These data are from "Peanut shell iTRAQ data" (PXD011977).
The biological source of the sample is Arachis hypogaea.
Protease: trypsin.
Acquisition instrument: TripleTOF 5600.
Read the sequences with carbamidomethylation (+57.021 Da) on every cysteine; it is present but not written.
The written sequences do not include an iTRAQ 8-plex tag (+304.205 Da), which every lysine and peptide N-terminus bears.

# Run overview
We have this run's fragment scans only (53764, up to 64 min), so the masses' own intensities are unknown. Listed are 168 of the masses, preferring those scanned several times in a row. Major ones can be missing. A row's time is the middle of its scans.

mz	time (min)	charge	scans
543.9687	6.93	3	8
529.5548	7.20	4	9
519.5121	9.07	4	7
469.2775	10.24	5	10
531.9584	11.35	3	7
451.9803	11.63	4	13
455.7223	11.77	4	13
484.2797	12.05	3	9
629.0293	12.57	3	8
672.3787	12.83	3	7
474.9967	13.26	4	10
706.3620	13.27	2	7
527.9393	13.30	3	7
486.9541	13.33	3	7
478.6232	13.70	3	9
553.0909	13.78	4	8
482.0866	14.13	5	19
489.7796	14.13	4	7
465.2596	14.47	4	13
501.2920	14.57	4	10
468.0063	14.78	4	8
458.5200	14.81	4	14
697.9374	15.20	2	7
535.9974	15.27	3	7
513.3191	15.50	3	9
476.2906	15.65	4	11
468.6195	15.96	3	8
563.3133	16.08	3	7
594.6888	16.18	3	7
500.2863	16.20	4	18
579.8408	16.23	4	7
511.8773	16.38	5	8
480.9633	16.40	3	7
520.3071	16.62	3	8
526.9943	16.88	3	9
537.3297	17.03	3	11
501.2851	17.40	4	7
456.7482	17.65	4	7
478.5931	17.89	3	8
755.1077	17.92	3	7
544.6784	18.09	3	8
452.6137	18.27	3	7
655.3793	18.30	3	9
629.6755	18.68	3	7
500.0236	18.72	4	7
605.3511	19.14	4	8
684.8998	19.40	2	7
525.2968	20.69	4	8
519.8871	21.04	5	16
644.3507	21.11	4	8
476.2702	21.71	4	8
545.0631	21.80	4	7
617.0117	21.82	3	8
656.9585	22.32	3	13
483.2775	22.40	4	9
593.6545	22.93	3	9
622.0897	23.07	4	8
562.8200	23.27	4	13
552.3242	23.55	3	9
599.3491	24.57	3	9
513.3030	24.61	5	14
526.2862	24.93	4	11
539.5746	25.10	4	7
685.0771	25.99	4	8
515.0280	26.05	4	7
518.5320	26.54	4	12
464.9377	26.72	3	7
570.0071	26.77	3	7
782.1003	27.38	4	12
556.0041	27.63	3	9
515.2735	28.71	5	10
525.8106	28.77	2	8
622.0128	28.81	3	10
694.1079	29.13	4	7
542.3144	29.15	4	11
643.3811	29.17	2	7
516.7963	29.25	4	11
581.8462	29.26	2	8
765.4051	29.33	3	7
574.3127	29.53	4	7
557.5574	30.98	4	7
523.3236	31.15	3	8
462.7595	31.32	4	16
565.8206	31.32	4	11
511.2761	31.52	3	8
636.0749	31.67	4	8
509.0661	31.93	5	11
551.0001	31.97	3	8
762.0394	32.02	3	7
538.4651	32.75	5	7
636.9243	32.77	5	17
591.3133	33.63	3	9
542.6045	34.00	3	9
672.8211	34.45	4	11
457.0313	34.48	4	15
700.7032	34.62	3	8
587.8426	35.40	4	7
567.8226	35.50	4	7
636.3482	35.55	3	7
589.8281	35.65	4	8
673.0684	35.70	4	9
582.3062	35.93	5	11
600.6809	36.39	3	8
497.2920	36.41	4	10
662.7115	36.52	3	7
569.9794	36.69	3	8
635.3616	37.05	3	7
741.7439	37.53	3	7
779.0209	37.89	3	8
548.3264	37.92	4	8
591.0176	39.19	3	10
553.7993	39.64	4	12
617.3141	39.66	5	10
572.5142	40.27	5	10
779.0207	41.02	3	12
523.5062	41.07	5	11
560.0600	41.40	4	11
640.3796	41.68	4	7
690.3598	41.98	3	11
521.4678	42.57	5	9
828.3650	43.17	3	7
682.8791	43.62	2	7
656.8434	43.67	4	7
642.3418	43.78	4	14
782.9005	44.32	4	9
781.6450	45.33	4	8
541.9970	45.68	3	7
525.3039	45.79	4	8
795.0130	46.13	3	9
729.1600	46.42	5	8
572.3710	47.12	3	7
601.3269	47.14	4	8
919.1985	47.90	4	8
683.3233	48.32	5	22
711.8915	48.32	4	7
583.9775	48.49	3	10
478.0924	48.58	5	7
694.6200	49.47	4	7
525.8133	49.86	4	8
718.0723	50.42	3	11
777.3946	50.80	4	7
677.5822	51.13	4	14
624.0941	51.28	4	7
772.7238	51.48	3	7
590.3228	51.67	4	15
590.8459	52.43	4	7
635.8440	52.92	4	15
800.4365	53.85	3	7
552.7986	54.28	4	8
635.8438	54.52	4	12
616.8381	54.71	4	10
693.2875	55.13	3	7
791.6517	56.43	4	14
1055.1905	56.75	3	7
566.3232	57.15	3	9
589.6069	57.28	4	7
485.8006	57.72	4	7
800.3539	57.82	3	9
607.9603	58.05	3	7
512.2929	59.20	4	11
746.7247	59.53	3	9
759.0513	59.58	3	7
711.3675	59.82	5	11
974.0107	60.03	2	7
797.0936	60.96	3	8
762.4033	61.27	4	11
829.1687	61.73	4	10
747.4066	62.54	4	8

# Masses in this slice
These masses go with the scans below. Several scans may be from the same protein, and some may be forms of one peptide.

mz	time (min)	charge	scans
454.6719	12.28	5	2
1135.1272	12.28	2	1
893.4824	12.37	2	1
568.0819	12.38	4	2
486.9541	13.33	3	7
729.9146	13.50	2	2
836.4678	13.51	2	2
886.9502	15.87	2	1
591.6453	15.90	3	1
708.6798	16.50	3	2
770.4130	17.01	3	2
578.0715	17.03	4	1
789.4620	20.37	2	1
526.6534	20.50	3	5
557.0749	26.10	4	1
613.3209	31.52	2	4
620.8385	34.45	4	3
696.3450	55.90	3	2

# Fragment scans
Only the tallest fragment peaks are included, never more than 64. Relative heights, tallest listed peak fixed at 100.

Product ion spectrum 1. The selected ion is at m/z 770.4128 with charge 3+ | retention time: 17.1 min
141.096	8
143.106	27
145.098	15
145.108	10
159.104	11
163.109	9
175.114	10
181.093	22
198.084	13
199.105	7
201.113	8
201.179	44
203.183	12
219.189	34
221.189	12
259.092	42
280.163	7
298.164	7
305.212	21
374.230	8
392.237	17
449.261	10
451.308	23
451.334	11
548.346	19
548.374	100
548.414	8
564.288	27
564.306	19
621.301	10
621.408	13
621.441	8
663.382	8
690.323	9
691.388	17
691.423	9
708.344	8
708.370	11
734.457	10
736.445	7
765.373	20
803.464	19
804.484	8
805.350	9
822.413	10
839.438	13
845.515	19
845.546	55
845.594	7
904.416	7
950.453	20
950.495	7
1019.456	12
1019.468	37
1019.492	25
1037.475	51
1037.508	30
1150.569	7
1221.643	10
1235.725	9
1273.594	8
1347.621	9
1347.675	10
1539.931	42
Peptide candidates:
1. SGN[Deamidated]GSGGQSLAGSVPTVPK	high, 98%
Source protein: GBF-interacting protein 1 N-terminal domain-containing protein (Ahy_A07g031133, A0A445C2Z9)
Explained peaks:
141.096	8	none
143.106	27	none
145.098	15	none
145.108	10	none
159.104	11	none
163.109	9	none
175.114	10	none
181.093	22	none
198.084	13	none
199.105	7	none
201.113	8	none
201.179	44	none
203.183	12	none
219.189	34	none
221.189	12	none
259.092	42	none
280.163	7	none
298.164	7	none
305.212	21	intact tag
374.230	8	none
392.237	17	b1
449.261	10	b2
451.308	23	none
451.334	11	none
548.346	19	none
548.374	100	y2
548.414	8	none
564.288	27	b3
564.306	19	none
621.301	10	none
621.408	13	none
621.441	8	none
663.382	8	none
690.323	9	b5-H2O
691.388	17	none
691.423	9	none
708.344	8	b5
708.370	11	none
734.457	10	none
736.445	7	none
765.373	20	b6
803.464	19	none
804.484	8	none
805.350	9	b7-NH3
822.413	10	none
839.438	13	none
845.515	19	none
845.546	55	y5
845.594	7	none
904.416	7	none
950.453	20	b8
950.495	7	y18-H2O++
1019.456	12	none
1019.468	37	b9-H2O
1019.492	25	none
1037.475	51	b9
1037.508	30	none
1150.569	7	b10
1221.643	10	none
1235.725	9	none
1273.594	8	none
1347.621	9	b13-H2O
1347.675	10	none
1539.931	42	none

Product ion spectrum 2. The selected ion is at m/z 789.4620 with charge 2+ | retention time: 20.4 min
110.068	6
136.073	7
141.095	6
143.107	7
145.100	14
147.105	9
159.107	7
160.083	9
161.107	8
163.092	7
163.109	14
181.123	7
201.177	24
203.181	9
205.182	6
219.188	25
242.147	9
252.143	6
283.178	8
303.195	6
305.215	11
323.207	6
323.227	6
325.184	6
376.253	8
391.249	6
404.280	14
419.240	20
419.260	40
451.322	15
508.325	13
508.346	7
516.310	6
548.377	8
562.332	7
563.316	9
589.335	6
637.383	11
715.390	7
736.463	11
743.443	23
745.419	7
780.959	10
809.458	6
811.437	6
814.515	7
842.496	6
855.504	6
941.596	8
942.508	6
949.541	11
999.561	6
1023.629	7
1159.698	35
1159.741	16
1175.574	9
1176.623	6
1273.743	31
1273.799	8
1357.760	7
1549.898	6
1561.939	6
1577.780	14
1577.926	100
Peptide candidates:
1. NPLNVVEGK	high, 99%
Source protein: alanine--glyoxylate transaminase (Ahy_B02g061478, A0A445AL94)
Explained peaks:
110.068	6	none
136.073	7	none
141.095	6	none
143.107	7	none
145.100	14	none
147.105	9	none
159.107	7	none
160.083	9	none
161.107	8	none
163.092	7	none
163.109	14	none
181.123	7	none
201.177	24	none
203.181	9	none
205.182	6	none
219.188	25	none
242.147	9	none
252.143	6	none
283.178	8	none
303.195	6	none
305.215	11	intact tag
323.207	6	none
323.227	6	none
325.184	6	none
376.253	8	none
391.249	6	none
404.280	14	none
419.240	20	none
419.260	40	b1
451.322	15	y1
508.325	13	none
508.346	7	y2
516.310	6	b2
548.377	8	none
562.332	7	none
563.316	9	none
589.335	6	none
637.383	11	y3
715.390	7	none
736.463	11	y4
743.443	23	b4
745.419	7	none
780.959	10	precursor-NH3++
809.458	6	none
811.437	6	none
814.515	7	a5
842.496	6	b5
855.504	6	none
941.596	8	b6
942.508	6	none
949.541	11	none
999.561	6	none
1023.629	7	none
1159.698	35	y8
1159.741	16	none
1175.574	9	none
1176.623	6	none
1273.743	31	none
1273.799	8	none
1357.760	7	none
1549.898	6	none
1561.939	6	none
1577.780	14	none
1577.926	100	none

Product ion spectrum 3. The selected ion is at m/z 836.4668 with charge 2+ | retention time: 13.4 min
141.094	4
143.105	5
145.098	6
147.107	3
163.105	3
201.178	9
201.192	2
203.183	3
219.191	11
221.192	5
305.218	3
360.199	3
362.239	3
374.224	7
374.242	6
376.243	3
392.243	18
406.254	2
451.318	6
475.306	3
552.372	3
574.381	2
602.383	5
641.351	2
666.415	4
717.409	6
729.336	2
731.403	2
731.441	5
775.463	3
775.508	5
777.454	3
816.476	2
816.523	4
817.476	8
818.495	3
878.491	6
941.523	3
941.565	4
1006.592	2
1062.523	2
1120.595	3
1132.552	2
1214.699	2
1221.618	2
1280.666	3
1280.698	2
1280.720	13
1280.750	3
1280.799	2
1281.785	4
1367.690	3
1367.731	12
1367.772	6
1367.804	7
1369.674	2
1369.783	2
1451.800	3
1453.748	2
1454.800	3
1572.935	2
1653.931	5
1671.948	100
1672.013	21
Peptide candidates:
1. SPLEFQNTK	high, 99%
Source protein: 33 kDa subunit of oxygen evolving system of photosystem II (Ahy_A07g031238, A0A445C3D7)
Explained peaks:
141.094	4	none
143.105	5	none
145.098	6	none
147.107	3	none
163.105	3	none
201.178	9	none
201.192	2	none
203.183	3	none
219.191	11	none
221.192	5	none
305.218	3	none
360.199	3	none
362.239	3	none
374.224	7	none
374.242	6	none
376.243	3	none
392.243	18	b1
406.254	2	none
451.318	6	y1
475.306	3	none
552.372	3	y2
574.381	2	a3
602.383	5	b3
641.351	2	none
666.415	4	y3
717.409	6	none
729.336	2	none
731.403	2	none
731.441	5	none
775.463	3	none
775.508	5	none
777.454	3	y4-NH3
816.476	2	none
816.523	4	none
817.476	8	none
818.495	3	none
878.491	6	b5
941.523	3	y5
941.565	4	none
1006.592	2	none
1062.523	2	none
1120.595	3	b7
1132.552	2	none
1214.699	2	none
1221.618	2	b8
1280.666	3	none
1280.698	2	none
1280.720	13	y8
1280.750	3	none
1280.799	2	none
1281.785	4	none
1367.690	3	none
1367.731	12	none
1367.772	6	none
1367.804	7	none
1369.674	2	none
1369.783	2	none
1451.800	3	none
1453.748	2	none
1454.800	3	none
1572.935	2	none
1653.931	5	none
1671.948	100	precursor
1672.013	21	none

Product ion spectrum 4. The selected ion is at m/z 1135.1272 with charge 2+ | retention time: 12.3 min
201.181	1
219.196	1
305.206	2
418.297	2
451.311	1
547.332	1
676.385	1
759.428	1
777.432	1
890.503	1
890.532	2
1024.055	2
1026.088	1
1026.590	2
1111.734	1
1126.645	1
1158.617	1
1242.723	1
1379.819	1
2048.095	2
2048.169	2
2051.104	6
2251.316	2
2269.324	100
Peptide candidates:
1. IEETLHMGGNKK	fairly high, 90%
Source protein: Uncharacterized protein (Ahy_A06g029141, A0A445CSM1)
Explained peaks:
201.181	1	none
219.196	1	none
305.206	2	none
418.297	2	b1
451.311	1	y1
547.332	1	b2
676.385	1	b3
759.428	1	b4-H2O
777.432	1	b4
890.503	1	b5
890.532	2	none
1024.055	2	none
1026.088	1	none
1026.590	2	none
1111.734	1	none
1126.645	1	precursor-NH3++
1158.617	1	b7
1242.723	1	y6
1379.819	1	y7
2048.095	2	none
2048.169	2	none
2051.104	6	none
2251.316	2	none
2269.324	100	precursor

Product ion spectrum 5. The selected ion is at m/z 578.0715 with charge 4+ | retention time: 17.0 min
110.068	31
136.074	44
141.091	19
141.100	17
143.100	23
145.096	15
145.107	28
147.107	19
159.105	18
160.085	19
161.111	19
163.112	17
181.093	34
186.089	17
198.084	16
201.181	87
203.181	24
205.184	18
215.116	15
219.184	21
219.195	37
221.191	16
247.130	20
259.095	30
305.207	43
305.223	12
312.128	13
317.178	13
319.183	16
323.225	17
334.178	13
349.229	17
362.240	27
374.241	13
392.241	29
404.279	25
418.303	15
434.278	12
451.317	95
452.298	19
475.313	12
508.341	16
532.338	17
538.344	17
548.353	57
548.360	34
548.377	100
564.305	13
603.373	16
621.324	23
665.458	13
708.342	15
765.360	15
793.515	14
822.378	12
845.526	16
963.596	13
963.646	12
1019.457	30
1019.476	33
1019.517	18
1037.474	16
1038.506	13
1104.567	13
The same neutral mass as scan 1, in a different charge state and at about the same time. The peaks in common include scan 1's b1, b5, b6, b9 and y2.
Peptide candidates:
1. SGN[Deamidated]GSGGQSLAGSVPTVPK	fairly high, 95%
Source protein: GBF-interacting protein 1 N-terminal domain-containing protein (Ahy_A07g031133, A0A445C2Z9)
Explained peaks:
110.068	31	none
136.074	44	none
141.091	19	none
141.100	17	none
143.100	23	none
145.096	15	none
145.107	28	none
147.107	19	none
159.105	18	none
160.085	19	none
161.111	19	none
163.112	17	none
181.093	34	none
186.089	17	none
198.084	16	none
201.181	87	none
203.181	24	none
205.184	18	none
215.116	15	none
219.184	21	none
219.195	37	none
221.191	16	none
247.130	20	none
259.095	30	none
305.207	43	none
305.223	12	none
312.128	13	none
317.178	13	none
319.183	16	none
323.225	17	none
334.178	13	none
349.229	17	none
362.240	27	none
374.241	13	none
392.241	29	b1
404.279	25	none
418.303	15	none
434.278	12	none
451.317	95	y1
452.298	19	none
475.313	12	none
508.341	16	none
532.338	17	none
538.344	17	none
548.353	57	none
548.360	34	none
548.377	100	y2
564.305	13	none
603.373	16	none
621.324	23	b4
665.458	13	none
708.342	15	b5
765.360	15	b6
793.515	14	none
822.378	12	b7
845.526	16	y5
963.596	13	none
963.646	12	none
1019.457	30	none
1019.476	33	b9-H2O
1019.517	18	none
1037.474	16	b9
1038.506	13	none
1104.567	13	none

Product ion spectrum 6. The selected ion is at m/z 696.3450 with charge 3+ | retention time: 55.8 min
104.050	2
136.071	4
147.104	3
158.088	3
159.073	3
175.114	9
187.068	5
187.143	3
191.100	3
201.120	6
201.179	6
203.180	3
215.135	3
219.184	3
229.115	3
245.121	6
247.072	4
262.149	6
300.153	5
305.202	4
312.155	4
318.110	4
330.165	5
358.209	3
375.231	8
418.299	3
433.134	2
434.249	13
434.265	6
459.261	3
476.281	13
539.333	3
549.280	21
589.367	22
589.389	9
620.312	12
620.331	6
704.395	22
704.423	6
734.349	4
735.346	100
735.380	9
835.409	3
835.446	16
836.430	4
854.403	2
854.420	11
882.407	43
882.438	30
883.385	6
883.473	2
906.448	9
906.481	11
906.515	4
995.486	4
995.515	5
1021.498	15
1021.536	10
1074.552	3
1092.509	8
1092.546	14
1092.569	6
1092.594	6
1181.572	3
Peptide candidates:
1. EDADFLADAMDLTLSR	high, 99%
Source protein: alanine--glyoxylate transaminase (Ahy_B02g061478, A0A445AL94)
Explained peaks:
104.050	2	Imm-M
136.071	4	none
147.104	3	none
158.088	3	none
159.073	3	none
175.114	9	none
187.068	5	none
187.143	3	none
191.100	3	none
201.120	6	internal-LS
201.179	6	none
203.180	3	none
215.135	3	none
219.184	3	none
229.115	3	none
245.121	6	y2-NH3
247.072	4	internal-MD
262.149	6	y2
300.153	5	internal-LAD
305.202	4	none
312.155	4	internal-DLT-H2O
318.110	4	internal-DAM
330.165	5	internal-DLT
358.209	3	y3-NH3
375.231	8	y3
418.299	3	none
433.134	2	internal-DAMD
434.249	13	b1
434.265	6	none
459.261	3	y4-NH3
476.281	13	y4
539.333	3	none
549.280	21	b2
589.367	22	y5
589.389	9	none
620.312	12	b3
620.331	6	none
704.395	22	y6
704.423	6	none
734.349	4	y13++
735.346	100	b4
735.380	9	none
835.409	3	none
835.446	16	y7
836.430	4	none
854.403	2	none
854.420	11	a5
882.407	43	b5
882.438	30	none
883.385	6	none
883.473	2	none
906.448	9	none
906.481	11	y8
906.515	4	none
995.486	4	b6
995.515	5	none
1021.498	15	y9
1021.536	10	none
1074.552	3	none
1092.509	8	none
1092.546	14	y10
1092.569	6	none
1092.594	6	none
1181.572	3	b8

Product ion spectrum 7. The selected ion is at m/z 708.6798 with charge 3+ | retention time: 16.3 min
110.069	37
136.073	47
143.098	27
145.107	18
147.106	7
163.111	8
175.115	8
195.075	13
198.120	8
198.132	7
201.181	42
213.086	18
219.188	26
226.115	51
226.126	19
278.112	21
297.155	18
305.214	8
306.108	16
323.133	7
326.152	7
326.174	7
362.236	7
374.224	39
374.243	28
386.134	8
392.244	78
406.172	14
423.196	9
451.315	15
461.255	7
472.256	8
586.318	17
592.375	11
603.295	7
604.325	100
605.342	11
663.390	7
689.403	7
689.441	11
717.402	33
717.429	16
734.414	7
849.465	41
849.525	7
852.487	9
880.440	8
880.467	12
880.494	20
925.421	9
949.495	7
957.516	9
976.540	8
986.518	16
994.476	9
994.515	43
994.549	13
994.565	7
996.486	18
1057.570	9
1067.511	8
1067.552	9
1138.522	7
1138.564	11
Peptide candidates:
1. SSLAADHAAAGNFETAMR	fairly high, 90%
Source protein: Coatomer subunit alpha (Ahy_A09g042704, A0A445BGN3)
Explained peaks:
110.069	37	Imm-H
136.073	47	none
143.098	27	none
145.107	18	none
147.106	7	none
163.111	8	none
175.115	8	none
195.075	13	none
198.120	8	none
198.132	7	none
201.181	42	none
213.086	18	none
219.188	26	none
226.115	51	none
226.126	19	none
278.112	21	none
297.155	18	none
305.214	8	intact tag
306.108	16	none
323.133	7	none
326.152	7	none
326.174	7	none
362.236	7	none
374.224	39	none
374.243	28	none
386.134	8	none
392.244	78	b1
406.172	14	none
423.196	9	none
451.315	15	none
461.255	7	none
472.256	8	none
586.318	17	none
592.375	11	none
603.295	7	none
604.325	100	none
605.342	11	none
663.390	7	b4
689.403	7	none
689.441	11	none
717.402	33	none
717.429	16	none
734.414	7	none
849.465	41	b6
849.525	7	none
852.487	9	none
880.440	8	none
880.467	12	none
880.494	20	none
925.421	9	y8
949.495	7	none
957.516	9	none
976.540	8	none
986.518	16	b7
994.476	9	none
994.515	43	none
994.549	13	none
994.565	7	none
996.486	18	none
1057.570	9	b8
1067.511	8	y10
1067.552	9	none
1138.522	7	y11
1138.564	11	none

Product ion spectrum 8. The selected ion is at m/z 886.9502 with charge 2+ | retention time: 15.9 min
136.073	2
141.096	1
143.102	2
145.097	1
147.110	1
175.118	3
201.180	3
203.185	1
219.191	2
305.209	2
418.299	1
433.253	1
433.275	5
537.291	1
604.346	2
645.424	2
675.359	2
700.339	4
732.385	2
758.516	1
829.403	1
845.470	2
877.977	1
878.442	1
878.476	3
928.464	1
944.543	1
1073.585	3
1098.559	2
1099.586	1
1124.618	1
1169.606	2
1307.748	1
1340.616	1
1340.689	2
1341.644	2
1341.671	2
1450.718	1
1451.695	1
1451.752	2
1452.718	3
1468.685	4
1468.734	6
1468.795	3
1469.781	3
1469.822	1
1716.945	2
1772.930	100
Peptide candidates:
1. QGNAGIVEYAYQR	high, 99%
Source protein: Coatomer subunit alpha (Ahy_A09g042704, A0A445BGN3)
Explained peaks:
136.073	2	Imm-Y
141.096	1	none
143.102	2	none
145.097	1	none
147.110	1	none
175.118	3	y1
201.180	3	none
203.185	1	none
219.191	2	none
305.209	2	intact tag
418.299	1	none
433.253	1	none
433.275	5	b1
537.291	1	none
604.346	2	b3
645.424	2	none
675.359	2	none
700.339	4	y5
732.385	2	b5
758.516	1	none
829.403	1	none
845.470	2	b6
877.977	1	precursor-H2O++
878.442	1	precursor-NH3++
878.476	3	precursor-H2O++ isotope
928.464	1	y7
944.543	1	b7
1073.585	3	b8
1098.559	2	y9
1099.586	1	none
1124.618	1	none
1169.606	2	y10
1307.748	1	none
1340.616	1	none
1340.689	2	none
1341.644	2	none
1341.671	2	none
1450.718	1	none
1451.695	1	none
1451.752	2	none
1452.718	3	b11-H2O
1468.685	4	none
1468.734	6	none
1468.795	3	none
1469.781	3	none
1469.822	1	none
1716.945	2	none
1772.930	100	none

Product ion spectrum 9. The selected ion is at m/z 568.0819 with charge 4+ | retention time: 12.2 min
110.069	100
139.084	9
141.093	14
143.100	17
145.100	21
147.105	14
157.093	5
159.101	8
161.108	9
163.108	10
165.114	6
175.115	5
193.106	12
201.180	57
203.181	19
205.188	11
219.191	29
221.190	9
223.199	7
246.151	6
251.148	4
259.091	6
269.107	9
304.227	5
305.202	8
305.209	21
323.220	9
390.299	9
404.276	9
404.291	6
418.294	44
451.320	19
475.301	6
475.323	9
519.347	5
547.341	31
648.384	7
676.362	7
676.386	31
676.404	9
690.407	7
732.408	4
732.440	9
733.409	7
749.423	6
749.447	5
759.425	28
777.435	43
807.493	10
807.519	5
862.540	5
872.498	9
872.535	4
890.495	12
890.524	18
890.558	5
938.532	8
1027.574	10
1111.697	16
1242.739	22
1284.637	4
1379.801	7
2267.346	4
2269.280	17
The same neutral mass as scan 4, at another charge and at about the same time. Recurring here: that scan's b1, b2, b3, b4, b5, y1, y6 and y7.
Peptide candidates:
1. IEETLHMGGNKK	high, 99%
Source protein: Uncharacterized protein (Ahy_A06g029141, A0A445CSM1)
Explained peaks:
110.069	100	Imm-H
139.084	9	none
141.093	14	none
143.100	17	none
145.100	21	none
147.105	14	none
157.093	5	none
159.101	8	none
161.108	9	none
163.108	10	none
165.114	6	none
175.115	5	none
193.106	12	none
201.180	57	none
203.181	19	none
205.188	11	none
219.191	29	none
221.190	9	none
223.199	7	none
246.151	6	none
251.148	4	none
259.091	6	internal-EE
269.107	9	internal-HM
304.227	5	none
305.202	8	none
305.209	21	none
323.220	9	none
390.299	9	a1
404.276	9	none
404.291	6	none
418.294	44	b1
451.320	19	y1
475.301	6	none
475.323	9	none
519.347	5	a2
547.341	31	b2
648.384	7	a3
676.362	7	none
676.386	31	b3
676.404	9	none
690.407	7	y7++
732.408	4	none
732.440	9	none
733.409	7	none
749.423	6	none
749.447	5	none
759.425	28	b4-H2O
777.435	43	b4
807.493	10	none
807.519	5	none
862.540	5	none
872.498	9	b5-H2O
872.535	4	none
890.495	12	none
890.524	18	b5
890.558	5	none
938.532	8	none
1027.574	10	b6
1111.697	16	y5
1242.739	22	y6
1284.637	4	none
1379.801	7	y7
2267.346	4	none
2269.280	17	none

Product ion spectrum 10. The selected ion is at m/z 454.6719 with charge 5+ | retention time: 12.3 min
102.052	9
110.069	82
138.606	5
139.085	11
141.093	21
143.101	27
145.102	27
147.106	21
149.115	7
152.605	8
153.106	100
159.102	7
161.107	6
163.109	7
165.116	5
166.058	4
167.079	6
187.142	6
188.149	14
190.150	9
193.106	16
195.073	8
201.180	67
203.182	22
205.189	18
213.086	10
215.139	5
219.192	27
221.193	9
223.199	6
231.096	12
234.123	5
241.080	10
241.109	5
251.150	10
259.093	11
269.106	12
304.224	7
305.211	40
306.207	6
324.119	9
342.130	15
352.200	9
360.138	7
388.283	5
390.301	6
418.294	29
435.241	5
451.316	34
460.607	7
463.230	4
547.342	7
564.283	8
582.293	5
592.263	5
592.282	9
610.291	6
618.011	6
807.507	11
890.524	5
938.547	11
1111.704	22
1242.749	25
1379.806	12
Same neutral mass as scan 9, in a different charge state and at about the same time. The peaks in common include that scan's b1, b2, b5, y1, y5, y6 and y7.
Peptide candidates:
1. IEETLHMGGNKK	high, 99%
Source protein: Uncharacterized protein (Ahy_A06g029141, A0A445CSM1)
Explained peaks:
102.052	9	none
110.069	82	Imm-H
138.606	5	none
139.085	11	none
141.093	21	none
143.101	27	none
145.102	27	none
147.106	21	none
149.115	7	none
152.605	8	none
153.106	100	none
159.102	7	none
161.107	6	none
163.109	7	none
165.116	5	none
166.058	4	none
167.079	6	none
187.142	6	none
188.149	14	none
190.150	9	none
193.106	16	none
195.073	8	none
201.180	67	none
203.182	22	none
205.189	18	none
213.086	10	none
215.139	5	none
219.192	27	none
221.193	9	none
223.199	6	none
231.096	12	none
234.123	5	none
241.080	10	none
241.109	5	none
251.150	10	none
259.093	11	none
269.106	12	none
304.224	7	none
305.211	40	intact tag
306.207	6	none
324.119	9	none
342.130	15	internal-EET-H2O
352.200	9	internal-TLH
360.138	7	internal-EET
388.283	5	none
390.301	6	a1
418.294	29	b1
435.241	5	none
451.316	34	y1
460.607	7	y7+++
463.230	4	none
547.342	7	b2
564.283	8	none
582.293	5	none
592.263	5	none
592.282	9	none
610.291	6	none
618.011	6	y11+++
807.507	11	none
890.524	5	b5
938.547	11	none
1111.704	22	y5
1242.749	25	y6
1379.806	12	y7

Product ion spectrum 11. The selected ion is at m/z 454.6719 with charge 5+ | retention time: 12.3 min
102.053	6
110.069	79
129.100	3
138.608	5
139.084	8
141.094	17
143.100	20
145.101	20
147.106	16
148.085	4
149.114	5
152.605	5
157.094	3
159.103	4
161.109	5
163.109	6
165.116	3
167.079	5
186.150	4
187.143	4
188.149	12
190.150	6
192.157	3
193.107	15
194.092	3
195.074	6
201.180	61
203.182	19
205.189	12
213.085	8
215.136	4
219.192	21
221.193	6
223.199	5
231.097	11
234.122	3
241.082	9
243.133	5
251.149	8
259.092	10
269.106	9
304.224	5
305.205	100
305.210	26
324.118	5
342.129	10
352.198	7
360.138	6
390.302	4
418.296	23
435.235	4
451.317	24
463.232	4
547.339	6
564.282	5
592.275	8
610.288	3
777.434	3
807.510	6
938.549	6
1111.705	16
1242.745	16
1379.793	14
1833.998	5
The same precursor as scan 10 and at about the same time. The peaks in common include that scan's b1, b2, y1, y5, y6 and y7.
Peptide candidates:
1. IEETLHMGGNKK	high, 99%
Source protein: Uncharacterized protein (Ahy_A06g029141, A0A445CSM1)
Explained peaks:
102.053	6	none
110.069	79	none
129.100	3	none
138.608	5	none
139.084	8	none
141.094	17	none
143.100	20	none
145.101	20	none
147.106	16	none
148.085	4	none
149.114	5	none
152.605	5	none
157.094	3	none
159.103	4	none
161.109	5	none
163.109	6	none
165.116	3	none
167.079	5	none
186.150	4	none
187.143	4	none
188.149	12	none
190.150	6	none
192.157	3	none
193.107	15	none
194.092	3	none
195.074	6	none
201.180	61	none
203.182	19	none
205.189	12	none
213.085	8	none
215.136	4	none
219.192	21	none
221.193	6	none
223.199	5	none
231.097	11	none
234.122	3	none
241.082	9	none
243.133	5	none
251.149	8	none
259.092	10	none
269.106	9	none
304.224	5	none
305.205	100	none
305.210	26	intact tag
324.118	5	none
342.129	10	internal-EET-H2O
352.198	7	internal-TLH
360.138	6	internal-EET
390.302	4	a1
418.296	23	b1
435.235	4	none
451.317	24	y1
463.232	4	none
547.339	6	b2
564.282	5	none
592.275	8	none
610.288	3	none
777.434	3	b4
807.510	6	none
938.549	6	none
1111.705	16	y5
1242.745	16	y6
1379.793	14	y7
1833.998	5	y11-H2O

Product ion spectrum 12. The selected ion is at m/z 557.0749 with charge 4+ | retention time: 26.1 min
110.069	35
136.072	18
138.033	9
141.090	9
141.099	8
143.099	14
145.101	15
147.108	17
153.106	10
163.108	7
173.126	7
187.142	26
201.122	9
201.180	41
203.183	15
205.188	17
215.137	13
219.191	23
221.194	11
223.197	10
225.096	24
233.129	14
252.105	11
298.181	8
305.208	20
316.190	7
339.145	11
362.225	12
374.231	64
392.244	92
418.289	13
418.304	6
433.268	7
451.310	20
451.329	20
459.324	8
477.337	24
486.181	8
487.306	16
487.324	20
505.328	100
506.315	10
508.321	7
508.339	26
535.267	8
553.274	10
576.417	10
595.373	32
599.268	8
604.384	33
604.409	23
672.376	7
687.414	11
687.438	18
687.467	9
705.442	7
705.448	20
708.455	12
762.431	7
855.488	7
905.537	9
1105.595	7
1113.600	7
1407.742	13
Peptide candidates:
1. SLVTLTLSHNM[Oxidation]LSGK	high, 99%
Source protein: Leucine-rich repeat-containing N-terminal plant-type domain-containing protein (Ahy_A03g010486, A0A445DM99)
Explained peaks:
110.069	35	Imm-H
136.072	18	none
138.033	9	none
141.090	9	none
141.099	8	none
143.099	14	none
145.101	15	none
147.108	17	none
153.106	10	none
163.108	7	none
173.126	7	none
187.142	26	none
201.122	9	none
201.180	41	none
203.183	15	none
205.188	17	none
215.137	13	none
219.191	23	none
221.194	11	none
223.197	10	none
225.096	24	none
233.129	14	none
252.105	11	none
298.181	8	none
305.208	20	none
316.190	7	none
339.145	11	none
362.225	12	none
374.231	64	none
392.244	92	b1
418.289	13	none
418.304	6	none
433.268	7	none
451.310	20	y1
451.329	20	none
459.324	8	none
477.337	24	a2
486.181	8	none
487.306	16	none
487.324	20	b2-H2O
505.328	100	b2
506.315	10	none
508.321	7	none
508.339	26	y2
535.267	8	none
553.274	10	none
576.417	10	none
595.373	32	y3
599.268	8	none
604.384	33	none
604.409	23	b3
672.376	7	none
687.414	11	none
687.438	18	b4-H2O
687.467	9	none
705.442	7	none
705.448	20	b4
708.455	12	y4
762.431	7	none
855.488	7	y5
905.537	9	y6-CH4SO
1105.595	7	none
1113.600	7	none
1407.742	13	y10

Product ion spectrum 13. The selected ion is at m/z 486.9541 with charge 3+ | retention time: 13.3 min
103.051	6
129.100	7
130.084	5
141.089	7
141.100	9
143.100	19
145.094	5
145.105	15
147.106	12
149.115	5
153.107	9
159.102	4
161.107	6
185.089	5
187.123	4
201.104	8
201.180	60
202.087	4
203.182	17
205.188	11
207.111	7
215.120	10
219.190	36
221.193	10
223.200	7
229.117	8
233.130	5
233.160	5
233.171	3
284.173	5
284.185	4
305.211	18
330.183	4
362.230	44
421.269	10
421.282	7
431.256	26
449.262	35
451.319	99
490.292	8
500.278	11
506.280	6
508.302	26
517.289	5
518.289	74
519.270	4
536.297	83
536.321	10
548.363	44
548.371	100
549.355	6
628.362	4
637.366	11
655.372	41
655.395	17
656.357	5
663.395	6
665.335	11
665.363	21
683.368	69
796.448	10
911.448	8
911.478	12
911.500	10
Peptide candidates:
1. GSSFLDPK	high, 99%
Source protein: 33 kDa subunit of oxygen evolving system of photosystem II (Ahy_A07g031238, A0A445C3D7)
Explained peaks:
103.051	6	none
129.100	7	none
130.084	5	none
141.089	7	none
141.100	9	none
143.100	19	none
145.094	5	none
145.105	15	none
147.106	12	none
149.115	5	none
153.107	9	none
159.102	4	none
161.107	6	none
185.089	5	none
187.123	4	none
201.104	8	none
201.180	60	none
202.087	4	none
203.182	17	none
205.188	11	none
207.111	7	none
215.120	10	none
219.190	36	none
221.193	10	none
223.200	7	none
229.117	8	internal-LD
233.130	5	none
233.160	5	none
233.171	3	none
284.173	5	none
284.185	4	none
305.211	18	intact tag
330.183	4	none
362.230	44	b1
421.269	10	a2
421.282	7	none
431.256	26	b2-H2O
449.262	35	b2
451.319	99	y1
490.292	8	none
500.278	11	none
506.280	6	none
508.302	26	a3
517.289	5	none
518.289	74	b3-H2O
519.270	4	none
536.297	83	b3
536.321	10	none
548.363	44	none
548.371	100	y2
549.355	6	none
628.362	4	none
637.366	11	none
655.372	41	a4
655.395	17	none
656.357	5	none
663.395	6	y3
665.335	11	none
665.363	21	b4-H2O
683.368	69	b4
796.448	10	b5
911.448	8	none
911.478	12	b6
911.500	10	none

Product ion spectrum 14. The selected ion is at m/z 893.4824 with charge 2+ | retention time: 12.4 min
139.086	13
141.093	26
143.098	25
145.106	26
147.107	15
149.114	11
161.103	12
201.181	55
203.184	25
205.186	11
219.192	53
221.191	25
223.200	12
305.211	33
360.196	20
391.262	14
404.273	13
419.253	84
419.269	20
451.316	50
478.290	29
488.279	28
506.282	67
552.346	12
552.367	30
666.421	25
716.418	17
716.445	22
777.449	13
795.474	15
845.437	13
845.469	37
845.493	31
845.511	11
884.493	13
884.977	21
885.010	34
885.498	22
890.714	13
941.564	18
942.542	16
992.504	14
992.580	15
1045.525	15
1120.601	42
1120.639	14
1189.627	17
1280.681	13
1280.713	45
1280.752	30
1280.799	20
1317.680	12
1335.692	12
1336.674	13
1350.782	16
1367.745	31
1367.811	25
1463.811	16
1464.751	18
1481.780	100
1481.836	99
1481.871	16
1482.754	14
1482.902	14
Against scan 3, this peptide measures about 114.03 Da heavier. Recurring here: that scan's y1, y2, y3 and y8. Moved by the same mass: that scan's b1 to 506.282 (b2 here), b3 to 716.418 (b4 here).
Peptide candidates:
1. NSPLEFQNTK	high, 99%
Source protein: 33 kDa subunit of oxygen evolving system of photosystem II (Ahy_A07g031238, A0A445C3D7)
Explained peaks:
139.086	13	none
141.093	26	none
143.098	25	none
145.106	26	none
147.107	15	none
149.114	11	none
161.103	12	none
201.181	55	none
203.184	25	none
205.186	11	none
219.192	53	none
221.191	25	none
223.200	12	none
305.211	33	intact tag
360.196	20	none
391.262	14	a1
404.273	13	none
419.253	84	b1
419.269	20	none
451.316	50	y1
478.290	29	a2
488.279	28	b2-H2O
506.282	67	b2
552.346	12	none
552.367	30	y2
666.421	25	y3
716.418	17	b4
716.445	22	none
777.449	13	y4-NH3
795.474	15	none
845.437	13	none
845.469	37	b5
845.493	31	none
845.511	11	none
884.493	13	precursor-H2O++
884.977	21	precursor-NH3++
885.010	34	none
885.498	22	none
890.714	13	none
941.564	18	none
942.542	16	none
992.504	14	none
992.580	15	none
1045.525	15	none
1120.601	42	b7
1120.639	14	none
1189.627	17	none
1280.681	13	none
1280.713	45	y8
1280.752	30	none
1280.799	20	none
1317.680	12	b9-H2O
1335.692	12	b9
1336.674	13	none
1350.782	16	none
1367.745	31	y9
1367.811	25	none
1463.811	16	none
1464.751	18	none
1481.780	100	none
1481.836	99	none
1481.871	16	none
1482.754	14	none
1482.902	14	none

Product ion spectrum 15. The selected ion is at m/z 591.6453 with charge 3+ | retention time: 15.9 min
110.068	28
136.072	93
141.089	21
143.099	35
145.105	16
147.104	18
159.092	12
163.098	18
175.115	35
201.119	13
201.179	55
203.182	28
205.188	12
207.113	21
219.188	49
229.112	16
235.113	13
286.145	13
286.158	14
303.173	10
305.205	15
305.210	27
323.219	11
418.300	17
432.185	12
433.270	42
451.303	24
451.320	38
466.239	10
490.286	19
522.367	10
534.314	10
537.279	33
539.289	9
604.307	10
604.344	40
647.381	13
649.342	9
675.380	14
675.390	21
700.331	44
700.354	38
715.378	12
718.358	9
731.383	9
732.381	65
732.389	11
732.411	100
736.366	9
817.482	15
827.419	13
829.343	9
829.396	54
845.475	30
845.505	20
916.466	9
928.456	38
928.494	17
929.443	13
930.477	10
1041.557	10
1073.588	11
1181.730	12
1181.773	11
Same neutral mass as scan 8, in a different charge state and at about the same time. Recurring here: that scan's b1, b3, b5, b6, b8, y5 and y7.
Peptide candidates:
1. QGNAGIVEYAYQR	high, 99%
Source protein: Coatomer subunit alpha (Ahy_A09g042704, A0A445BGN3)
Explained peaks:
110.068	28	none
136.072	93	none
141.089	21	none
143.099	35	none
145.105	16	none
147.104	18	none
159.092	12	none
163.098	18	none
175.115	35	none
201.119	13	none
201.179	55	none
203.182	28	none
205.188	12	none
207.113	21	none
219.188	49	none
229.112	16	none
235.113	13	none
286.145	13	y2-NH3
286.158	14	none
303.173	10	y2
305.205	15	none
305.210	27	intact tag
323.219	11	none
418.300	17	none
432.185	12	none
433.270	42	b1
451.303	24	none
451.320	38	none
466.239	10	y3
490.286	19	b2
522.367	10	none
534.314	10	none
537.279	33	y4
539.289	9	none
604.307	10	none
604.344	40	b3
647.381	13	a4
649.342	9	none
675.380	14	b4
675.390	21	none
700.331	44	y5
700.354	38	none
715.378	12	b5-NH3
718.358	9	none
731.383	9	none
732.381	65	none
732.389	11	b5
732.411	100	none
736.366	9	none
817.482	15	a6
827.419	13	none
829.343	9	none
829.396	54	y6
845.475	30	b6
845.505	20	none
916.466	9	none
928.456	38	y7
928.494	17	none
929.443	13	none
930.477	10	none
1041.557	10	y8
1073.588	11	b8
1181.730	12	none
1181.773	11	none

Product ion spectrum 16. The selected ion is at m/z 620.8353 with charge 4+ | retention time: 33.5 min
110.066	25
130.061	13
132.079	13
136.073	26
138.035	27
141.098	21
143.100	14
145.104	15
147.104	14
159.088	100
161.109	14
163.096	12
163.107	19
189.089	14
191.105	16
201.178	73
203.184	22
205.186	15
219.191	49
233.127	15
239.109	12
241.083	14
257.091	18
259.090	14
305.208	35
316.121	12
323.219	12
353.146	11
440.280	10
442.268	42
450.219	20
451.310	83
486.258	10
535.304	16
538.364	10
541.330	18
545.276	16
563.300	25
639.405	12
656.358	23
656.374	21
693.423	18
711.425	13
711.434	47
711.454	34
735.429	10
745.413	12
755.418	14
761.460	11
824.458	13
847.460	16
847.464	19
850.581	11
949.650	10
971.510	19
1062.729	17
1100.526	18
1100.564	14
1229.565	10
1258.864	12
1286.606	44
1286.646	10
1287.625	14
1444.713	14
Peptide candidates:
1. HVDVSEEEGWIAIPYK	high, 99%
Source protein: Protein NRT1/ PTR FAMILY 4.6 (Ahy_B03g062621, A0A444ZV86)
Explained peaks:
110.066	25	none
130.061	13	none
132.079	13	none
136.073	26	Imm-Y
138.035	27	none
141.098	21	none
143.100	14	none
145.104	15	none
147.104	14	none
159.088	100	none
161.109	14	none
163.096	12	none
163.107	19	none
189.089	14	none
191.105	16	none
201.178	73	none
203.184	22	none
205.186	15	none
219.191	49	none
233.127	15	none
239.109	12	none
241.083	14	none
257.091	18	none
259.090	14	none
305.208	35	none
316.121	12	none
323.219	12	none
353.146	11	none
440.280	10	none
442.268	42	b1
450.219	20	none
451.310	83	y1
486.258	10	b6++
535.304	16	none
538.364	10	none
541.330	18	b2
545.276	16	none
563.300	25	none
639.405	12	none
656.358	23	none
656.374	21	b3
693.423	18	y3-H2O
711.425	13	none
711.434	47	y3
711.454	34	none
735.429	10	none
745.413	12	none
755.418	14	y10++
761.460	11	none
824.458	13	b5-H2O
847.460	16	none
847.464	19	none
850.581	11	none
949.650	10	none
971.510	19	b6
1062.729	17	none
1100.526	18	none
1100.564	14	b7
1229.565	10	none
1258.864	12	none
1286.606	44	b9
1286.646	10	none
1287.625	14	none
1444.713	14	none

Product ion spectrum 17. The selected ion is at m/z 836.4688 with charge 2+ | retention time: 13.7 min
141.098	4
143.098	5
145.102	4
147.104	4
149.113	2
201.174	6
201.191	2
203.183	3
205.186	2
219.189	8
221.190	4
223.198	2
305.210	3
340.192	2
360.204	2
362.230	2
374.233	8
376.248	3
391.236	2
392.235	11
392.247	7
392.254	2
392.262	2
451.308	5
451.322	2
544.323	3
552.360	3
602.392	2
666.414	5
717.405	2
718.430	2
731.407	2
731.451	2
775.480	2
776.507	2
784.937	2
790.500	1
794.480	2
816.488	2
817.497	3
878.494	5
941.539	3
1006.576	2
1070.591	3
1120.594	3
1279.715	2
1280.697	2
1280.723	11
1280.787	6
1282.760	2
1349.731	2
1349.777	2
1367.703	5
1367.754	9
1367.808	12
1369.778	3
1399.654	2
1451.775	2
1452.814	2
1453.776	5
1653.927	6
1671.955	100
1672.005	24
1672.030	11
Same precursor as scan 3 and at about the same time. Shared peaks include scan 3's b3, b5, b7, y1, y2, y3, y5 and y8.
Peptide candidates:
1. SPLEFQNTK	fairly high, 90%
Source protein: 33 kDa subunit of oxygen evolving system of photosystem II (Ahy_A07g031238, A0A445C3D7)
Explained peaks:
141.098	4	none
143.098	5	none
145.102	4	none
147.104	4	none
149.113	2	none
201.174	6	none
201.191	2	none
203.183	3	none
205.186	2	none
219.189	8	none
221.190	4	none
223.198	2	none
305.210	3	none
340.192	2	none
360.204	2	none
362.230	2	none
374.233	8	none
376.248	3	none
391.236	2	none
392.235	11	none
392.247	7	b1
392.254	2	none
392.262	2	none
451.308	5	none
451.322	2	y1
544.323	3	none
552.360	3	y2
602.392	2	b3
666.414	5	y3
717.405	2	none
718.430	2	none
731.407	2	none
731.451	2	none
775.480	2	none
776.507	2	none
784.937	2	none
790.500	1	none
794.480	2	y4
816.488	2	none
817.497	3	none
878.494	5	b5
941.539	3	y5
1006.576	2	b6
1070.591	3	y6
1120.594	3	b7
1279.715	2	none
1280.697	2	none
1280.723	11	y8
1280.787	6	none
1282.760	2	none
1349.731	2	none
1349.777	2	none
1367.703	5	none
1367.754	9	none
1367.808	12	none
1369.778	3	none
1399.654	2	none
1451.775	2	none
1452.814	2	none
1453.776	5	none
1653.927	6	none
1671.955	100	precursor
1672.005	24	none
1672.030	11	none

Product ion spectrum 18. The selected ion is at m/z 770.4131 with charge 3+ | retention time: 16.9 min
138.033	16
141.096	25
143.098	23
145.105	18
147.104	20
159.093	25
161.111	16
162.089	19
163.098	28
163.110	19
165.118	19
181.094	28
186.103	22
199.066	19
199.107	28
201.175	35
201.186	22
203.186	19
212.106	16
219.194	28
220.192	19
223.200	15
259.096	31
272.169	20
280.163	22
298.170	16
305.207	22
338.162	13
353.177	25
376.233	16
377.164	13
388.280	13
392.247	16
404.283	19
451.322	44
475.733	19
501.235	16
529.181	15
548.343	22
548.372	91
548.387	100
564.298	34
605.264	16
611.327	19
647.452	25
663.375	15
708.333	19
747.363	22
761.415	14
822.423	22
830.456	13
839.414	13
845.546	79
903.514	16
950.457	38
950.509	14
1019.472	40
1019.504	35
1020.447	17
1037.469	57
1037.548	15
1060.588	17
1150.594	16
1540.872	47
The same precursor as scan 1 and at about the same time. Recurring here: scan 1's b1, b3, b8, y2 and y5.
Peptide candidates:
1. SGN[Deamidated]GSGGQSLAGSVPTVPK	fairly high, 95%
Source protein: GBF-interacting protein 1 N-terminal domain-containing protein (Ahy_A07g031133, A0A445C2Z9)
Explained peaks:
138.033	16	none
141.096	25	none
143.098	23	none
145.105	18	none
147.104	20	none
159.093	25	none
161.111	16	none
162.089	19	none
163.098	28	none
163.110	19	none
165.118	19	none
181.094	28	none
186.103	22	none
199.066	19	none
199.107	28	none
201.175	35	none
201.186	22	none
203.186	19	none
212.106	16	none
219.194	28	none
220.192	19	none
223.200	15	none
259.096	31	none
272.169	20	none
280.163	22	none
298.170	16	none
305.207	22	none
338.162	13	none
353.177	25	none
376.233	16	none
377.164	13	none
388.280	13	none
392.247	16	b1
404.283	19	none
451.322	44	y1
475.733	19	none
501.235	16	none
529.181	15	none
548.343	22	none
548.372	91	y2
548.387	100	none
564.298	34	b3
605.264	16	none
611.327	19	none
647.452	25	y3
663.375	15	none
708.333	19	none
747.363	22	b6-H2O
761.415	14	none
822.423	22	none
830.456	13	none
839.414	13	none
845.546	79	y5
903.514	16	none
950.457	38	b8
950.509	14	y18-H2O++
1019.472	40	b9-H2O
1019.504	35	none
1020.447	17	b9-NH3
1037.469	57	none
1037.548	15	none
1060.588	17	none
1150.594	16	none
1540.872	47	none

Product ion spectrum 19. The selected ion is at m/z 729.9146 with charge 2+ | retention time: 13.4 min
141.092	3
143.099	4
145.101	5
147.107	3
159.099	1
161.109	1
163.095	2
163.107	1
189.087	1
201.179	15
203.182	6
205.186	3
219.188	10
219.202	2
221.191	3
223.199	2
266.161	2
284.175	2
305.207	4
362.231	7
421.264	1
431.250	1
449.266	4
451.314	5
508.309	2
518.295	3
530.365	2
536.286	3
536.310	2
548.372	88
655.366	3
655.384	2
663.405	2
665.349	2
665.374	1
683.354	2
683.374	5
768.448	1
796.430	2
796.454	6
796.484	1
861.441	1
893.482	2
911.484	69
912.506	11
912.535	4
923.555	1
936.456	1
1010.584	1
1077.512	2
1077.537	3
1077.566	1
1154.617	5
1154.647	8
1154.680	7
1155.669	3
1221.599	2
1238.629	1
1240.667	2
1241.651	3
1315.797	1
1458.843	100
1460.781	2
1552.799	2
Same neutral mass as scan 13, in a different charge state and at about the same time. The peaks in common include that scan's b1, b2, b4, b5, b6, y1, y2 and y3.
Peptide candidates:
1. GSSFLDPK	high, 99%
Source protein: 33 kDa subunit of oxygen evolving system of photosystem II (Ahy_A07g031238, A0A445C3D7)
Explained peaks:
141.092	3	none
143.099	4	none
145.101	5	none
147.107	3	none
159.099	1	none
161.109	1	none
163.095	2	none
163.107	1	none
189.087	1	none
201.179	15	none
203.182	6	none
205.186	3	none
219.188	10	none
219.202	2	none
221.191	3	none
223.199	2	none
266.161	2	none
284.175	2	none
305.207	4	none
362.231	7	b1
421.264	1	a2
431.250	1	b2-H2O
449.266	4	b2
451.314	5	y1
508.309	2	a3
518.295	3	b3-H2O
530.365	2	y2-H2O
536.286	3	none
536.310	2	none
548.372	88	y2
655.366	3	none
655.384	2	none
663.405	2	y3
665.349	2	b4-H2O
665.374	1	none
683.354	2	none
683.374	5	b4
768.448	1	none
796.430	2	none
796.454	6	b5
796.484	1	none
861.441	1	none
893.482	2	b6-H2O
911.484	69	b6
912.506	11	none
912.535	4	none
923.555	1	y5
936.456	1	none
1010.584	1	y6
1077.512	2	none
1077.537	3	none
1077.566	1	none
1154.617	5	none
1154.647	8	none
1154.680	7	none
1155.669	3	none
1221.599	2	none
1238.629	1	none
1240.667	2	none
1241.651	3	none
1315.797	1	none
1458.843	100	precursor
1460.781	2	none
1552.799	2	none

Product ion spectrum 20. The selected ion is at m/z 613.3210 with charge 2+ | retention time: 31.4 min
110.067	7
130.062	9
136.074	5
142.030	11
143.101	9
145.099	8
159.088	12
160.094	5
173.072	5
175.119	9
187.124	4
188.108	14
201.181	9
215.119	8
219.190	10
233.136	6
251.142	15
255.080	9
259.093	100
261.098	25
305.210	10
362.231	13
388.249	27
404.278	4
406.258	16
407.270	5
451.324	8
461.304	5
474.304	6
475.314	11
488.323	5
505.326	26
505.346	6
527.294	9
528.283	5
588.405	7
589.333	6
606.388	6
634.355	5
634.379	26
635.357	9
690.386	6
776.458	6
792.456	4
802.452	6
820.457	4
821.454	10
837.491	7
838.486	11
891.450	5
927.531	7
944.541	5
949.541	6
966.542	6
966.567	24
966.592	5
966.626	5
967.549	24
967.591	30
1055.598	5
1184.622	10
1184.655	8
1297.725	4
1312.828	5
Peptide candidates: not identified

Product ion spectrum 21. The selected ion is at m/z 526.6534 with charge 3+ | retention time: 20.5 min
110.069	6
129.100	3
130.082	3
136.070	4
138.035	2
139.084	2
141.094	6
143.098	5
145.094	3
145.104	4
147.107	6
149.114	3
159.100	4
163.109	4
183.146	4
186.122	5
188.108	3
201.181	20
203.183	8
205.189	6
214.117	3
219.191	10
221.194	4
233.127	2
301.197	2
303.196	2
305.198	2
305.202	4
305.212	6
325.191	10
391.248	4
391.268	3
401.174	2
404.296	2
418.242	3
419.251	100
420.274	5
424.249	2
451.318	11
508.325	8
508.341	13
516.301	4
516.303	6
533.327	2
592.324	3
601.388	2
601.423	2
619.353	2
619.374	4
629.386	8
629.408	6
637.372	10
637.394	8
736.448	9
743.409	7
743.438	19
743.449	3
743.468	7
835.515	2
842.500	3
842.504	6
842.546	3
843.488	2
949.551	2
The same neutral mass as scan 2, in a different charge state and at about the same time. The peaks in common include that scan's b1, b2, b4, b5, y1, y2, y3 and y4.
Peptide candidates:
1. NPLNVVEGK	high, 99%
Source protein: alanine--glyoxylate transaminase (Ahy_B02g061478, A0A445AL94)
Explained peaks:
110.069	6	none
129.100	3	none
130.082	3	none
136.070	4	none
138.035	2	none
139.084	2	none
141.094	6	none
143.098	5	none
145.094	3	none
145.104	4	none
147.107	6	none
149.114	3	none
159.100	4	none
163.109	4	none
183.146	4	none
186.122	5	internal-NV-CO
188.108	3	none
201.181	20	none
203.183	8	none
205.189	6	none
214.117	3	internal-NV
219.191	10	none
221.194	4	none
233.127	2	none
301.197	2	none
303.196	2	none
305.198	2	none
305.202	4	none
305.212	6	intact tag
325.191	10	none
391.248	4	none
391.268	3	a1
401.174	2	none
404.296	2	none
418.242	3	none
419.251	100	b1
420.274	5	none
424.249	2	none
451.318	11	y1
508.325	8	none
508.341	13	y2
516.301	4	none
516.303	6	b2
533.327	2	none
592.324	3	none
601.388	2	a3
601.423	2	none
619.353	2	none
619.374	4	y3-H2O
629.386	8	b3
629.408	6	none
637.372	10	y3
637.394	8	none
736.448	9	y4
743.409	7	none
743.438	19	b4
743.449	3	none
743.468	7	none
835.515	2	y5
842.500	3	none
842.504	6	b5
842.546	3	none
843.488	2	none
949.551	2	y6

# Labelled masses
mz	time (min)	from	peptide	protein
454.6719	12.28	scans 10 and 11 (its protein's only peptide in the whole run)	IEETLHMGGNKK	Uncharacterized protein (A0A445CSM1) (rests on one peptide)
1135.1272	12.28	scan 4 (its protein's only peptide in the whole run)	IEETLHMGGNKK	Uncharacterized protein (A0A445CSM1) (rests on one peptide)
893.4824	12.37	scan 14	NSPLEFQNTK	33 kDa subunit of oxygen evolving system of photosystem II (A0A445C3D7)
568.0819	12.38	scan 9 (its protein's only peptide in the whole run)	IEETLHMGGNKK	Uncharacterized protein (A0A445CSM1) (rests on one peptide)
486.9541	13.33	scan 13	GSSFLDPK	33 kDa subunit of oxygen evolving system of photosystem II (A0A445C3D7)
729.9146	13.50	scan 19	GSSFLDPK	33 kDa subunit of oxygen evolving system of photosystem II (A0A445C3D7)
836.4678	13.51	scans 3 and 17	SPLEFQNTK	33 kDa subunit of oxygen evolving system of photosystem II (A0A445C3D7)
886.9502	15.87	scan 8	QGNAGIVEYAYQR	Coatomer subunit alpha (A0A445BGN3)
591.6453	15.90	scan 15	QGNAGIVEYAYQR	Coatomer subunit alpha (A0A445BGN3)
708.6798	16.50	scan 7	SSLAADHAAAGNFETAMR	Coatomer subunit alpha (A0A445BGN3)
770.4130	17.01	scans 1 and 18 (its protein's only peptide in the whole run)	SGN[Deamidated]GSGGQSLAGSVPTVPK	GBF-interacting protein 1 N-terminal domain-containing protein (A0A445C2Z9) (rests on one peptide)
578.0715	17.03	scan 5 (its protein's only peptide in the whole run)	SGN[Deamidated]GSGGQSLAGSVPTVPK	GBF-interacting protein 1 N-terminal domain-containing protein (A0A445C2Z9) (rests on one peptide)
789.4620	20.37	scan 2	NPLNVVEGK	alanine--glyoxylate transaminase (A0A445AL94)
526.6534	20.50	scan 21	NPLNVVEGK	alanine--glyoxylate transaminase (A0A445AL94)
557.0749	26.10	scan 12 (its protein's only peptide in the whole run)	SLVTLTLSHNM[Oxidation]LSGK	Leucine-rich repeat-containing N-terminal plant-type domain-containing protein (A0A445DM99) (rests on one peptide)
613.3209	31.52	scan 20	unlabelled	-
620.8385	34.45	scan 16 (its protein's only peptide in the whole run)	HVDVSEEEGWIAIPYK	Protein NRT1/ PTR FAMILY 4.6 (A0A444ZV86) (rests on one peptide)
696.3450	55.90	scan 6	EDADFLADAMDLTLSR	alanine--glyoxylate transaminase (A0A445AL94)

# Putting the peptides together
- Scans 2, 6 and 21: 2 peptides of alanine--glyoxylate transaminase (Ahy_B02g061478, A0A445AL94). These scans cover residues 79-87 and 462-477 of its 478 residues.
- Scans 3, 13, 14, 17 and 19: 3 peptides of 33 kDa subunit of oxygen evolving system of photosystem II (Ahy_A07g031238, A0A445C3D7). These scans cover residues 356-365 and 441-448 of its 536 residues.
- Scans 7, 8 and 15: 2 peptides of Coatomer subunit alpha (Ahy_A09g042704, A0A445BGN3). These scans cover residues 685-697 and 918-935 of its 1217 residues.